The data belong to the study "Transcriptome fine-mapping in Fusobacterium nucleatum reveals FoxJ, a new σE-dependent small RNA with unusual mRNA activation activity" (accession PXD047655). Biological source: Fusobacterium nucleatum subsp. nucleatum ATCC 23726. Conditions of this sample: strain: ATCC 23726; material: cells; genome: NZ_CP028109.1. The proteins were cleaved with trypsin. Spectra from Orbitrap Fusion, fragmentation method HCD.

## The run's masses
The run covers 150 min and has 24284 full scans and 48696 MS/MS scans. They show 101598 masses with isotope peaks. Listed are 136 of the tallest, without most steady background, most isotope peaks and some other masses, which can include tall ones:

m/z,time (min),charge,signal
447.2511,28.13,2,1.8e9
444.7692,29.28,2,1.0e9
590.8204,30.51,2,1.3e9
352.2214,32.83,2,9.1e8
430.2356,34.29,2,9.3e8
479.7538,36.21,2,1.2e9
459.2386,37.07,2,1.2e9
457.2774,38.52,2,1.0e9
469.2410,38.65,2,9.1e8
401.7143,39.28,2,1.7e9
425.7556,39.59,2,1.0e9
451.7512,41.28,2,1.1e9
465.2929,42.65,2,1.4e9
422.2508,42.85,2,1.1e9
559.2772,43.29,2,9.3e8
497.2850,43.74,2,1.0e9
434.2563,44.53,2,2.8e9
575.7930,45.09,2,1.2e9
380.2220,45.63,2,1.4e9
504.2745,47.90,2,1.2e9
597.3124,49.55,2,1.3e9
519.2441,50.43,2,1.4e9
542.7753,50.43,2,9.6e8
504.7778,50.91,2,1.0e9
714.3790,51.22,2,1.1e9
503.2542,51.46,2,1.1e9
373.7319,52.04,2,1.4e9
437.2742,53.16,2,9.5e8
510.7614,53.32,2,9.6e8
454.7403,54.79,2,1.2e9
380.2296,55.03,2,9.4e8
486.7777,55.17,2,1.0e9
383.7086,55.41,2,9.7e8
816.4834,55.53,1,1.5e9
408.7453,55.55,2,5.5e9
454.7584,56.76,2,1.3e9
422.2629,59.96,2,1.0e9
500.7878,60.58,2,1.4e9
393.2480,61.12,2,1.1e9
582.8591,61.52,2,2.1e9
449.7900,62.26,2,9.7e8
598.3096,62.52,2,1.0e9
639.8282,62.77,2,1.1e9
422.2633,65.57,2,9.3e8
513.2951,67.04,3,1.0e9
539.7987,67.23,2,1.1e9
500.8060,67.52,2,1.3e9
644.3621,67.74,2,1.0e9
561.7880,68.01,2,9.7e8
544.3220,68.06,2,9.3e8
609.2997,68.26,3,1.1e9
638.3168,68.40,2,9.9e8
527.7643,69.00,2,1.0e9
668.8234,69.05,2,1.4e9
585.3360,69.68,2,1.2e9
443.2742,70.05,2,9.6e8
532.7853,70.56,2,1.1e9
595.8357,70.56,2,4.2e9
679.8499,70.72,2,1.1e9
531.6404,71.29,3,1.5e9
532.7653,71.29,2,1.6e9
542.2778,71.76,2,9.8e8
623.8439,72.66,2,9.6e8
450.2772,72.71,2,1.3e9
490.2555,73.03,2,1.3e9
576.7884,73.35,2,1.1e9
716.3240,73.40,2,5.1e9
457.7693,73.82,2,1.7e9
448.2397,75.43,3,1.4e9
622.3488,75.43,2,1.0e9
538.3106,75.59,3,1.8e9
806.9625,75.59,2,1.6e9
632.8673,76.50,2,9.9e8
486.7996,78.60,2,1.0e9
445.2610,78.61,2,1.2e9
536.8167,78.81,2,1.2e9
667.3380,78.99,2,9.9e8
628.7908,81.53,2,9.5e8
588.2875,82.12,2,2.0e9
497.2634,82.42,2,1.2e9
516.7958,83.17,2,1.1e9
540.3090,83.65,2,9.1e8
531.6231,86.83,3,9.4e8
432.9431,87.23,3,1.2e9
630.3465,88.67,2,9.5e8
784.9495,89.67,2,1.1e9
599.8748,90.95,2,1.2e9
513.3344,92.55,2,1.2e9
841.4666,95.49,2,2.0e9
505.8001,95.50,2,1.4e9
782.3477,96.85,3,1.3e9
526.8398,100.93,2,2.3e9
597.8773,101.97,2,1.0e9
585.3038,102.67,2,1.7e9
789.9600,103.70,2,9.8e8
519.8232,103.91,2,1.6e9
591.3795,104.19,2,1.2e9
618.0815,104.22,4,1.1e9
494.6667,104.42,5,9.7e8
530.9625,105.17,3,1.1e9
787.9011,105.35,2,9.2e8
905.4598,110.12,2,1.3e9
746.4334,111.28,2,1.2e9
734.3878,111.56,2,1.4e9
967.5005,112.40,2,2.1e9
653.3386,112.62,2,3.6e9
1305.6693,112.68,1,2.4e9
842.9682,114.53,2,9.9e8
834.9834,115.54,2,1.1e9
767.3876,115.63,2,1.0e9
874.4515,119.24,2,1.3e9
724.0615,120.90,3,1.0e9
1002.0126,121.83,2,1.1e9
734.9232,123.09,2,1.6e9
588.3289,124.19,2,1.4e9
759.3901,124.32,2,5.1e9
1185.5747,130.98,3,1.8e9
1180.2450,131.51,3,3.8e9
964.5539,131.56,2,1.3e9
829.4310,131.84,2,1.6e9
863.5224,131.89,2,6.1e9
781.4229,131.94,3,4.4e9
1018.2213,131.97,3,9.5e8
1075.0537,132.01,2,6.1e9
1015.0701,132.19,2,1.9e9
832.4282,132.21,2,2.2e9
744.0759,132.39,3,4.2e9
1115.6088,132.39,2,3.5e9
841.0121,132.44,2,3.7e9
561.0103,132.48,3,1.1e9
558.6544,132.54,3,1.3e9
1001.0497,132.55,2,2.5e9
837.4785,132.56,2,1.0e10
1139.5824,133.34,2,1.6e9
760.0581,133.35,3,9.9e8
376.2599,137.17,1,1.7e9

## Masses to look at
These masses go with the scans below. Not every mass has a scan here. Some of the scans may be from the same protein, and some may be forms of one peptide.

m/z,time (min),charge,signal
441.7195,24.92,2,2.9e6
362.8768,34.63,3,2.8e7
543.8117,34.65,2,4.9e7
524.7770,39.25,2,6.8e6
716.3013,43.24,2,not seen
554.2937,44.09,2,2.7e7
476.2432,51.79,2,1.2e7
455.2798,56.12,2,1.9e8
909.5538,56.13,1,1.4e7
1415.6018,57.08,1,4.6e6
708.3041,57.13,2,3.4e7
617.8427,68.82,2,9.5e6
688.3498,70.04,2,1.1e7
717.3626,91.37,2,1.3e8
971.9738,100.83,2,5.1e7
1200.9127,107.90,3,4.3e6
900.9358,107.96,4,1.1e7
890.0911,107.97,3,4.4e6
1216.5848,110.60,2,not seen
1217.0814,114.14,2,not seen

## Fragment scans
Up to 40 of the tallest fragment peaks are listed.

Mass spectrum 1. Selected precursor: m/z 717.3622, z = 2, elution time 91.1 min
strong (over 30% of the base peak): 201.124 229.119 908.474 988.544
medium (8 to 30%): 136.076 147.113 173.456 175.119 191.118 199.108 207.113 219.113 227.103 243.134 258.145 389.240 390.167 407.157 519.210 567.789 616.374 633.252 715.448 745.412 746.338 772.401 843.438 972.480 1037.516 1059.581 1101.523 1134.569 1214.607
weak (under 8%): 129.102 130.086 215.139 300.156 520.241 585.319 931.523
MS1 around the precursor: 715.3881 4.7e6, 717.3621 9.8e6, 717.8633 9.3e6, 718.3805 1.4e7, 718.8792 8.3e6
Putative peptide: DLAPEYENLLEK
ID confidence: 50%
Also possible: DLAPEYENLIEK (confidence 50%)
What each peak is for the first candidate: 129.102: y1-H2O | 130.086: y1-NH3 | 136.076: Y immonium | 147.113: y1 | 199.108: internal-PE-CO | 201.124: a2 | 215.139: internal-LE-CO | 227.103: internal-PE | 229.119: b2 | 243.134: internal-LE | 258.145: y2-H2O | 300.156: b3 | 389.240: y3 | 390.167: internal-PEY | 407.157: internal-YEN | 519.210: internal-PEYE | 520.241: internal-YENL | 567.789: y9++ | 616.374: y5 | 633.252: internal-PEYEN | 745.412: y6 | 746.338: internal-PEYENL | 908.474: y7 | 1037.516: y8 | 1134.569: y9

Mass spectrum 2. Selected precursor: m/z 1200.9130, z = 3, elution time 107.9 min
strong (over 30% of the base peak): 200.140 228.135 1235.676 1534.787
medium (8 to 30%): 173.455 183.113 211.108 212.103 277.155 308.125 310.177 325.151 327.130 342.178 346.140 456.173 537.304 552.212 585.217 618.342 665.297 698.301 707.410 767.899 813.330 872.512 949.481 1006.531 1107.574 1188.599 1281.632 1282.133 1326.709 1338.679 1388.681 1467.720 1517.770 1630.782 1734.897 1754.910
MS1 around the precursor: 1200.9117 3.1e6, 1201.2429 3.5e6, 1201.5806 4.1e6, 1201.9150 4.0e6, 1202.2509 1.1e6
Putative peptide: NINPNDEEIDAYMALYSIPSDKREDAVNLYK
ID confidence: 90%
What each peak is: 200.140: a2 | 211.108: b2-NH3 | 212.103: internal-NP | 228.135: b2 | 277.155: internal-LY | 310.177: y2 | 325.151: b3-NH3 | 327.130: internal-PND | 342.178: b3 | 456.173: internal-PNDE | 537.304: y4 | 585.217: internal-PNDEE | 618.342: y10++ | 698.301: internal-PNDEEI | 707.410: y6 | 767.899: y13++ | 949.481: y16++ | 1107.574: y9 | 1188.599: y20++ | 1235.676: y10 | 1281.632: y22++ | 1282.133: y22++ 13C | 1517.770: y13-NH3 | 1534.787: y13 | 1734.897: y15

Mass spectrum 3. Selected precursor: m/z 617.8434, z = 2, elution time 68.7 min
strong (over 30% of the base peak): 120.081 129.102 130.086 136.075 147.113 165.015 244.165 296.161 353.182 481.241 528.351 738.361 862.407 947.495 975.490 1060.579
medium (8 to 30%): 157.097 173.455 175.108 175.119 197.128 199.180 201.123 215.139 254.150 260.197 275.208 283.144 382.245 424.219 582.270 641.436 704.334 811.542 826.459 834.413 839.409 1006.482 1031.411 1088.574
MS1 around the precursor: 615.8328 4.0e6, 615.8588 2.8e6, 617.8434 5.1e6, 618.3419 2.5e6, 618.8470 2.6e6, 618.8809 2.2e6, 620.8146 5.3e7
Putative peptide: GTEAFREALLK
ID confidence: 90%
What each peak is: 120.081: F immonium | 129.102: y1-H2O | 130.086: y1-NH3 | 147.113: y1 | 260.197: y2 | 834.413: a8 | 862.407: b8 | 947.495: a9 | 975.490: b9 | 1060.579: a10 | 1088.574: b10

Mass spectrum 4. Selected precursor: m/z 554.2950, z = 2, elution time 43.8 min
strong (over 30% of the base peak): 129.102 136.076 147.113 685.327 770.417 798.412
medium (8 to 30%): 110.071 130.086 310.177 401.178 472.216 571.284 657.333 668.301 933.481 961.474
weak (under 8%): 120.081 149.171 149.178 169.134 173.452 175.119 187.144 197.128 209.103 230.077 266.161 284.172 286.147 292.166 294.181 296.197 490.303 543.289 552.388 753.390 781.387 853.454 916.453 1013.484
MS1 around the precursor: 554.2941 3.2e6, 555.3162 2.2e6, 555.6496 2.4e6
Putative peptide: REDAVNLYK
ID confidence: 99%
What each peak is: 129.102: y1-H2O | 130.086: y1-NH3 | 136.076: Y immonium | 147.113: y1 | 292.166: y2-H2O | 310.177: y2 | 401.178: b3 | 472.216: b4 | 543.289: a5 | 571.284: b5 | 657.333: a6 | 668.301: b6-NH3 | 685.327: b6 | 770.417: a7 | 781.387: b7-NH3 | 798.412: b7 | 933.481: a8 | 961.474: b8

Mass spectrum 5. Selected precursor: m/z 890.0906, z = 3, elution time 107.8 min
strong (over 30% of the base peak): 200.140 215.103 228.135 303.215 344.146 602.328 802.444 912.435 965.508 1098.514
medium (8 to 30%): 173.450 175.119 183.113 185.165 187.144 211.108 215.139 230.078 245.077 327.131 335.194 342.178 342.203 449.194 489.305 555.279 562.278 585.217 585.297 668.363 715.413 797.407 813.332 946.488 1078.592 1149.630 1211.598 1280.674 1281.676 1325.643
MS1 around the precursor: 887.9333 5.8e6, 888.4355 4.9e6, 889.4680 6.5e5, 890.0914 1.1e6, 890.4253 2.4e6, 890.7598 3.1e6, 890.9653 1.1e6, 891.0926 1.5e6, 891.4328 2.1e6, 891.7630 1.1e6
Compared with scan 2, this peptide measures about 932.47 Da lighter. The peaks in common include scan 2's b2 and b3. Moved by the same mass: that scan's y10 to 303.215 (y2 here), y13 to 602.328 (y5 here), y15 to 802.444 (y7 here).
Putative peptide: NINPNDEEIDAYMALYSIPSDKR
ID confidence: 99%
What each peak is: 175.119: y1 | 200.140: a2 | 211.108: b2-NH3 | 228.135: b2 | 230.078: internal-ND | 245.077: internal-DE | 303.215: y2 | 327.131: internal-PND | 342.178: b3 | 585.217: internal-PNDEE | 585.297: y5-NH3 | 602.328: y5 | 715.413: y6 | 802.444: y7 | 965.508: y8 | 1078.592: y9 | 1149.630: y10 | 1280.674: y11 | 1281.676: y11 13C

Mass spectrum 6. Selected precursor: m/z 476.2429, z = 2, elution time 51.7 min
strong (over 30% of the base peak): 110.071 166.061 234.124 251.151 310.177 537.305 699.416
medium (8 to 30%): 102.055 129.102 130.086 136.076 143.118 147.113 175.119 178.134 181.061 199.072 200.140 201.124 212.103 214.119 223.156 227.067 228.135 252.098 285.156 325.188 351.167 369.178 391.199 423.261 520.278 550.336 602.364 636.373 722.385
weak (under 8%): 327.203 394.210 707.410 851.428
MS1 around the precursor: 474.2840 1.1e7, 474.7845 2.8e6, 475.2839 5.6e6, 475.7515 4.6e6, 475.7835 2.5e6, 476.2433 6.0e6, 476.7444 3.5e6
Relative to scan 2, the neutral mass is about 2649.25 Da lighter. Shared peaks include scan 2's y2, y4 and y6.
Putative peptide: EDAVNLYK
ID confidence: 99%
What each peak is: 102.055: a1 | 129.102: y1-H2O | 130.086: y1-NH3 | 136.076: Y immonium | 147.113: y1 | 227.067: b2-H2O | 285.156: internal-AVN | 310.177: y2 | 327.203: internal-VNL | 391.199: internal-NLY | 423.261: y3 | 520.278: y4-NH3 | 537.305: y4 | 636.373: y5 | 707.410: y6

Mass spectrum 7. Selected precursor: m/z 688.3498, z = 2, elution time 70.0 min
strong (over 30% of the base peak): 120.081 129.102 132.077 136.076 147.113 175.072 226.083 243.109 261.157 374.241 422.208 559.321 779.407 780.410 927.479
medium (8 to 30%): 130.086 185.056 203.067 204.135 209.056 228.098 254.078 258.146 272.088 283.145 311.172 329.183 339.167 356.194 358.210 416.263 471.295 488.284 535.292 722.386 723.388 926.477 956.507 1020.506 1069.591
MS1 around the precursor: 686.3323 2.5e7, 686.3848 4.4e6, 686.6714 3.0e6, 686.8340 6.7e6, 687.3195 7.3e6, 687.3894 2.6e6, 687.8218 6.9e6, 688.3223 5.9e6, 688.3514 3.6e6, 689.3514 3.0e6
Putative peptide: NQIEENLLM[+15.9949]QK
ID confidence: 99%
What each peak is: 129.102: y1-H2O | 130.086: y1-NH3 | 147.113: y1 | 226.083: b2-NH3 | 243.109: b2 | 258.146: y2-NH3 | 339.167: b3-NH3 | 356.194: b3 | 358.210: y3-CH4SO | 422.208: y3 | 471.295: y4-CH4SO | 535.292: y4 | 956.507: y8-CH4SO | 1020.506: y8 | 1069.591: y9-CH4SO

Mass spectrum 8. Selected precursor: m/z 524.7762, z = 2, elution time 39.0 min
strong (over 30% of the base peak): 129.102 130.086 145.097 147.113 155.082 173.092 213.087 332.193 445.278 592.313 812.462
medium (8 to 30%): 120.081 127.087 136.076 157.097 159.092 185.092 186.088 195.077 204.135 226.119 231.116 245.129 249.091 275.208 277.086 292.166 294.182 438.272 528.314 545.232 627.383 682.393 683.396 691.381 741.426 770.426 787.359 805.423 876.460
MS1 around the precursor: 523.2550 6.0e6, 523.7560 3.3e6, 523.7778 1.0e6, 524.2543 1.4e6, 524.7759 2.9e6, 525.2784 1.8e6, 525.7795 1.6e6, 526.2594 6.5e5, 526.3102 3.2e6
Putative peptide: ATANVM[+15.9949]LGQK
ID confidence: 99%
What each peak is: 129.102: y1-H2O | 130.086: y1-NH3 | 145.097: a2 | 147.113: y1 | 155.082: b2-H2O | 173.092: b2 | 186.088: internal-AN | 226.119: b3-H2O | 332.193: y3 | 445.278: y4 | 528.314: y5-CH4SO | 592.313: y5 | 627.383: y6-CH4SO | 691.381: y6 | 741.426: y7-CH4SO | 805.423: y7 | 812.462: y8-CH4SO | 876.460: y8

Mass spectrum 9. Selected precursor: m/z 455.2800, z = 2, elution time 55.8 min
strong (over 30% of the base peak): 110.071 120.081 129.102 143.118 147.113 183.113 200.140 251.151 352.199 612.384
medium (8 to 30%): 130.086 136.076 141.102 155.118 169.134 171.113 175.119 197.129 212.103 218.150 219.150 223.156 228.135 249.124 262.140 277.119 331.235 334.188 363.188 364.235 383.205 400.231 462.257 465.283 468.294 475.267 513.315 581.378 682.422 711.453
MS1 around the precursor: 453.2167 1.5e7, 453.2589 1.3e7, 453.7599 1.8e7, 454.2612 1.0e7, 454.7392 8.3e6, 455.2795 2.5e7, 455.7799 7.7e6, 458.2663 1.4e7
Putative peptide: NLTLHIAK
ID confidence: 99%
What each peak is: 110.071: H immonium | 129.102: y1-H2O | 130.086: y1-NH3 | 147.113: y1 | 200.140: a2 | 218.150: y2 | 228.135: b2 | 331.235: y3 | 334.188: internal-TLH-H2O | 352.199: internal-TLH | 364.235: internal-LHI | 465.283: internal-LTLH | 468.294: y4 | 581.378: y5 | 682.422: y6

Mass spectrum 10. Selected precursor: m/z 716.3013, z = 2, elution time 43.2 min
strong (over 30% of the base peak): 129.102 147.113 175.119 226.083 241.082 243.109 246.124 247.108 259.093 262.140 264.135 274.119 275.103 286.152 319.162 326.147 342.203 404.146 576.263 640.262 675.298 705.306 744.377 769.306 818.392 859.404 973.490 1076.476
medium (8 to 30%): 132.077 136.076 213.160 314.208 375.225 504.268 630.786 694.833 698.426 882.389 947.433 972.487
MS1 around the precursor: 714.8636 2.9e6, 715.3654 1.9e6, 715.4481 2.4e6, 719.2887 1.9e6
Putative peptide: QYEELESSM[+15.9949]GDK
ID confidence: 99%
What each peak is: 129.102: y1-H2O | 136.076: Y immonium | 147.113: y1 | 262.140: y2 | 264.135: a2 | 274.119: b2-H2O | 275.103: b2-NH3 | 319.162: y3 | 404.146: b3-NH3 | 576.263: y6-CH4SO | 640.262: y6 | 705.306: y7-CH4SO | 769.306: y7 | 818.392: y8-CH4SO | 882.389: y8 | 947.433: y9-CH4SO | 1076.476: y10-CH4SO

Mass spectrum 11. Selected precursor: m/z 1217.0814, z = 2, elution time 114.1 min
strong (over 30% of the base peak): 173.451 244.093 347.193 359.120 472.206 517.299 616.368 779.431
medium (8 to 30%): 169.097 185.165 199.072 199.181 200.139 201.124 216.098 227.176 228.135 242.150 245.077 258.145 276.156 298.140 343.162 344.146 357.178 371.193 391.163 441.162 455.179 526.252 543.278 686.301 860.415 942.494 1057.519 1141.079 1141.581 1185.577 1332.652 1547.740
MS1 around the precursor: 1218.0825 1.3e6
Putative peptide: VN[+0.9840]ENLDSISQFQDYYVGLAEK
ID confidence: 80%
Also possible: VNEN[+0.9840]LDSISQFQDYYVGLAEK (confidence 15%)
What each peak is for the first candidate: 200.139: internal-NL-CO | 201.124: internal-SI | 216.098: internal-SQ | 228.135: internal-NL | 242.150: internal-GLA | 244.093: internal-EN | 245.077: internal-N[+0.9840]E | 258.145: y2-H2O | 276.156: y2 | 343.162: internal-NLD | 344.146: b3 | 347.193: y3 | 357.178: internal-ENL | 359.120: internal-N[+0.9840]EN | 371.193: internal-GLAE | 391.163: internal-FQD | 441.162: b4-NH3 | 472.206: internal-N[+0.9840]ENL | 517.299: y5 | 616.368: y6 | 686.301: b6 | 779.431: y7 | 942.494: y8 | 1057.519: y9 | 1185.577: y10 | 1332.652: y11 | 1547.740: y13

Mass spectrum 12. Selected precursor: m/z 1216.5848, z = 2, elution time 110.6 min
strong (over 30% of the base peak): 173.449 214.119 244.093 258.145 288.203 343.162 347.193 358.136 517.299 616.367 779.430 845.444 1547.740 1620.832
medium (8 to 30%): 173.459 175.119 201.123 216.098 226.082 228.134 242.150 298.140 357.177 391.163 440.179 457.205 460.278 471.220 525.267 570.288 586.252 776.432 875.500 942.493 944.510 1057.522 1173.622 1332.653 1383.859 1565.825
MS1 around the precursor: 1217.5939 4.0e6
Putative peptide: VNENLDSISQFQDYYVGLAEK
ID confidence: 99%
What each peak is: 201.123: internal-SI | 214.119: b2 | 216.098: internal-SQ | 226.082: internal-NE-H2O | 228.134: internal-NL | 242.150: internal-GLA | 244.093: internal-NE | 258.145: y2-H2O | 343.162: b3 | 347.193: y3 | 357.177: internal-ENL | 358.136: internal-NEN | 391.163: internal-FQD | 440.179: b4-NH3 | 457.205: b4 | 460.278: y4 | 471.220: internal-NENL | 517.299: y5 | 570.288: b5 | 616.367: y6 | 779.430: y7 | 942.493: y8 | 1057.522: y9 | 1332.653: y11 | 1547.740: y13

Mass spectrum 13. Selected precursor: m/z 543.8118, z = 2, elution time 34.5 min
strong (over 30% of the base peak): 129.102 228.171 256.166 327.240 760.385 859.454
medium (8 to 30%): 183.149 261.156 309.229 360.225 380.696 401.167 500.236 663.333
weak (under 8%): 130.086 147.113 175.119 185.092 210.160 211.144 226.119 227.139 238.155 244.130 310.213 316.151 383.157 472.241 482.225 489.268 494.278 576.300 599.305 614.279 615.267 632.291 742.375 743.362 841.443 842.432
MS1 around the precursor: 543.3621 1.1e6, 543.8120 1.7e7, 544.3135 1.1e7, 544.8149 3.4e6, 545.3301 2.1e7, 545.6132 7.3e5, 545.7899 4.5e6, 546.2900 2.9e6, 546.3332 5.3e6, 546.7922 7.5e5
Putative peptide: VKVPSSEVNK
ID confidence: 99%
What each peak is: 129.102: y1-H2O | 130.086: y1-NH3 | 147.113: y1 | 185.092: internal-PS | 210.160: b2-H2O | 211.144: b2-NH3 | 228.171: b2 | 244.130: y2-NH3 | 256.166: b5++ | 261.156: y2 | 309.229: b3-H2O | 310.213: b3-NH3 | 316.151: internal-SEV | 327.240: b3 | 360.225: y3 | 380.696: y7++ | 401.167: internal-PSSE | 472.241: y4-NH3 | 489.268: y4 | 494.278: y9++ | 500.236: internal-PSSEV | 576.300: y5 | 614.279: internal-PSSEVN | 663.333: y6 | 742.375: y7-H2O | 743.362: y7-NH3 | 760.385: y7 | 841.443: y8-H2O | 842.432: y8-NH3 | 859.454: y8

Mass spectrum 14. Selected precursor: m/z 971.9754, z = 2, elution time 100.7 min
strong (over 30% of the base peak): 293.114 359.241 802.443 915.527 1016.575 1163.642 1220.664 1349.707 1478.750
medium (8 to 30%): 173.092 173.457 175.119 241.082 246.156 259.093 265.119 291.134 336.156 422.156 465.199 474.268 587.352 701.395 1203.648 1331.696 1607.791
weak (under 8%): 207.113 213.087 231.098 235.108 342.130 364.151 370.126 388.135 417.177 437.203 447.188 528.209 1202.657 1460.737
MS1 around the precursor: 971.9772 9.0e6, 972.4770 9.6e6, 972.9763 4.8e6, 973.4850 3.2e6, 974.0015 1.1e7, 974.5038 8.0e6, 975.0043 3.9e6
Putative peptide: TAYEEEGFTITNLDLAR
ID confidence: 99%
What each peak is: 173.092: b2 | 175.119: y1 | 207.113: internal-AY-CO | 231.098: internal-EE-CO | 235.108: internal-AY | 241.082: internal-EE-H2O | 246.156: y2 | 259.093: internal-EE | 265.119: internal-YE-CO | 293.114: internal-YE | 336.156: b3 | 359.241: y3 | 364.151: internal-AYE | 370.126: internal-EEE-H2O | 388.135: internal-EEE | 422.156: internal-YEE | 437.203: a4 | 447.188: b4-H2O | 465.199: b4 | 474.268: y4 | 587.352: y5 | 701.395: y6 | 802.443: y7 | 915.527: y8 | 1016.575: y9 | 1163.642: y10 | 1202.657: y11-H2O | 1203.648: y11-NH3 | 1220.664: y11 | 1331.696: y12-H2O | 1349.707: y12 | 1460.737: y13-H2O | 1478.750: y13 | 1607.791: y14

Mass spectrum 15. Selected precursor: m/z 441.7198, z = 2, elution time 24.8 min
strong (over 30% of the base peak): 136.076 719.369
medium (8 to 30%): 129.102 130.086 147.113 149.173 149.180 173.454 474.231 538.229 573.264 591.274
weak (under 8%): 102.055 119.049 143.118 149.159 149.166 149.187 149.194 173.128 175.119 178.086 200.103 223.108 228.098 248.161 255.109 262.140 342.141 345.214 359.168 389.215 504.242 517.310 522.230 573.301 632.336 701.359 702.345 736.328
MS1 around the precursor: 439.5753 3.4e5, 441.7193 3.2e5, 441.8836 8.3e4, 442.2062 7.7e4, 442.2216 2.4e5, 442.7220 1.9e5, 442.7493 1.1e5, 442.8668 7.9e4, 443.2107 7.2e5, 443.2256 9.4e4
Putative peptide: YSDRVDK
ID confidence: 99%
What each peak is: 129.102: y1-H2O | 130.086: y1-NH3 | 136.076: Y immonium | 147.113: y1 | 223.108: a2 | 262.140: y2 | 359.168: internal-SDR | 517.310: y4 | 522.230: b4 | 632.336: y5 | 701.359: y6-H2O | 702.345: y6-NH3 | 719.369: y6 | 736.328: b6

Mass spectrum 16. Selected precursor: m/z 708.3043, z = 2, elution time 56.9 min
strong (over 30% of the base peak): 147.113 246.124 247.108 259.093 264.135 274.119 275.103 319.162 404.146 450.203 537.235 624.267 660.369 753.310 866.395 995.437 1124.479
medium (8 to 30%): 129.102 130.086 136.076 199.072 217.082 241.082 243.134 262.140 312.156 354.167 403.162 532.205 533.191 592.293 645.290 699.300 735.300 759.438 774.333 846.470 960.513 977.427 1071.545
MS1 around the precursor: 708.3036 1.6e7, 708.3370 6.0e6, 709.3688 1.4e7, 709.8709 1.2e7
Relative to scan 10, this peptide measures about 15.99 Da lighter. Recurring here: scan 10's y1, y2 and y3. Shifted by that mass: that scan's y6 to 624.267, y7 to 753.310, y8 to 866.395.
Putative peptide: QYEELESSMGDK
ID confidence: 99%
What each peak is: 129.102: y1-H2O | 130.086: y1-NH3 | 136.076: Y immonium | 147.113: y1 | 199.072: internal-ES-H2O | 217.082: internal-ES | 241.082: internal-EE-H2O | 243.134: internal-EL | 259.093: internal-EE | 262.140: y2 | 264.135: a2 | 274.119: b2-H2O | 275.103: b2-NH3 | 319.162: y3 | 403.162: b3-H2O | 404.146: b3-NH3 | 450.203: y4 | 532.205: b4-H2O | 533.191: b4-NH3 | 537.235: y5 | 624.267: y6 | 645.290: b5-H2O | 699.300: p-H2O++ | 735.300: y7-H2O | 753.310: y7 | 774.333: b6-H2O | 866.395: y8 | 977.427: y9-H2O | 995.437: y9 | 1124.479: y10

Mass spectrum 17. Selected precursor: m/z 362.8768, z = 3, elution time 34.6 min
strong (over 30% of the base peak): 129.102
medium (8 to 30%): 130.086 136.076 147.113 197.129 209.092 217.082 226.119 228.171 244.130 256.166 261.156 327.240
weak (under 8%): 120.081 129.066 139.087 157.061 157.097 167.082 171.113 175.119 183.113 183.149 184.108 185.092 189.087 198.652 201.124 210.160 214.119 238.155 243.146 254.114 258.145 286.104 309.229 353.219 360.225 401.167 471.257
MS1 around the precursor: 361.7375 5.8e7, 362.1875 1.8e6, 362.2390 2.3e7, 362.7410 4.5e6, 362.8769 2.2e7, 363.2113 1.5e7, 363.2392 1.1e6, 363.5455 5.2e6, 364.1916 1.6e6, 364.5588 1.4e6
Same neutral mass as scan 13, in a different charge state and at about the same time. The peaks in common include that scan's b2, b3, b5++, y1, y2 and y3.
Putative peptide: VKVPSSEVNK
ID confidence: 99%
What each peak is: 129.102: y1-H2O | 130.086: y1-NH3 | 147.113: y1 | 210.160: b2-H2O | 228.171: b2 | 243.146: y2-H2O | 244.130: y2-NH3 | 256.166: b5++ | 261.156: y2 | 309.229: b3-H2O | 327.240: b3 | 360.225: y3 | 401.167: internal-PSSE | 471.257: y4-H2O

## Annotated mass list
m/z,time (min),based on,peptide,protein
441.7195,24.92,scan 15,YSDRVDK,peptidylprolyl isomerase (D5RBS6)
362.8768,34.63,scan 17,VKVPSSEVNK,peptidylprolyl isomerase (D5RBS6)
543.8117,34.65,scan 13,VKVPSSEVNK,peptidylprolyl isomerase (D5RBS6)
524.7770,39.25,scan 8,ATANVM[+15.9949]LGQK,peptidylprolyl isomerase (D5RBS6)
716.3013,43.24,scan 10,QYEELESSM[+15.9949]GDK,peptidylprolyl isomerase (D5RBS6)
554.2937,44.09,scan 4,REDAVNLYK,peptidylprolyl isomerase (D5RBS6)
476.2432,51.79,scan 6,EDAVNLYK,peptidylprolyl isomerase (D5RBS6)
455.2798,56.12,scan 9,NLTLHIAK,peptidylprolyl isomerase (D5RBS6)
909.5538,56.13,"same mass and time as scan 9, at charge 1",NLTLHIAK,peptidylprolyl isomerase (D5RBS6)
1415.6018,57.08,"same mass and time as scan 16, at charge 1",QYEELESSMGDK,peptidylprolyl isomerase (D5RBS6)
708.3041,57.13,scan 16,QYEELESSMGDK,peptidylprolyl isomerase (D5RBS6)
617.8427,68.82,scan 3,GTEAFREALLK,peptidylprolyl isomerase (D5RBS6)
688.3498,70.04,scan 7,NQIEENLLM[+15.9949]QK,peptidylprolyl isomerase (D5RBS6)
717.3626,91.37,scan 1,DLAPEYENLLEK (I or L uncertain),peptidylprolyl isomerase (D5RBS6)
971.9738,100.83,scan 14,TAYEEEGFTITNLDLAR,peptidylprolyl isomerase (D5RBS6)
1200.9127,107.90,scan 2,NINPNDEEIDAYMALYSIPSDKREDAVNLYK,peptidylprolyl isomerase (D5RBS6)
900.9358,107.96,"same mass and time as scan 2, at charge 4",NINPNDEEIDAYMALYSIPSDKREDAVNLYK,peptidylprolyl isomerase (D5RBS6)
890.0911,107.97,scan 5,NINPNDEEIDAYMALYSIPSDKR,peptidylprolyl isomerase (D5RBS6)
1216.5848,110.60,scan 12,VNENLDSISQFQDYYVGLAEK,peptidylprolyl isomerase (D5RBS6)
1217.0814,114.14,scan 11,VN[+0.9840]ENLDSISQFQDYYVGLAEK (site uncertain),peptidylprolyl isomerase (D5RBS6)

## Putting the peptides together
- Scans 1, 2, 3, 4, 5, 6, 7, 8, 9, 10, 11, 12, 13, 14, 15, 16 and 17: 14 peptides of peptidylprolyl isomerase (HMPREF0397_0661, D5RBS6). These scans cover residues 69-75, 90-97, 101-122, 141-151, 159-189, 193-203, 212-250 and 281-301 of its 563 residues.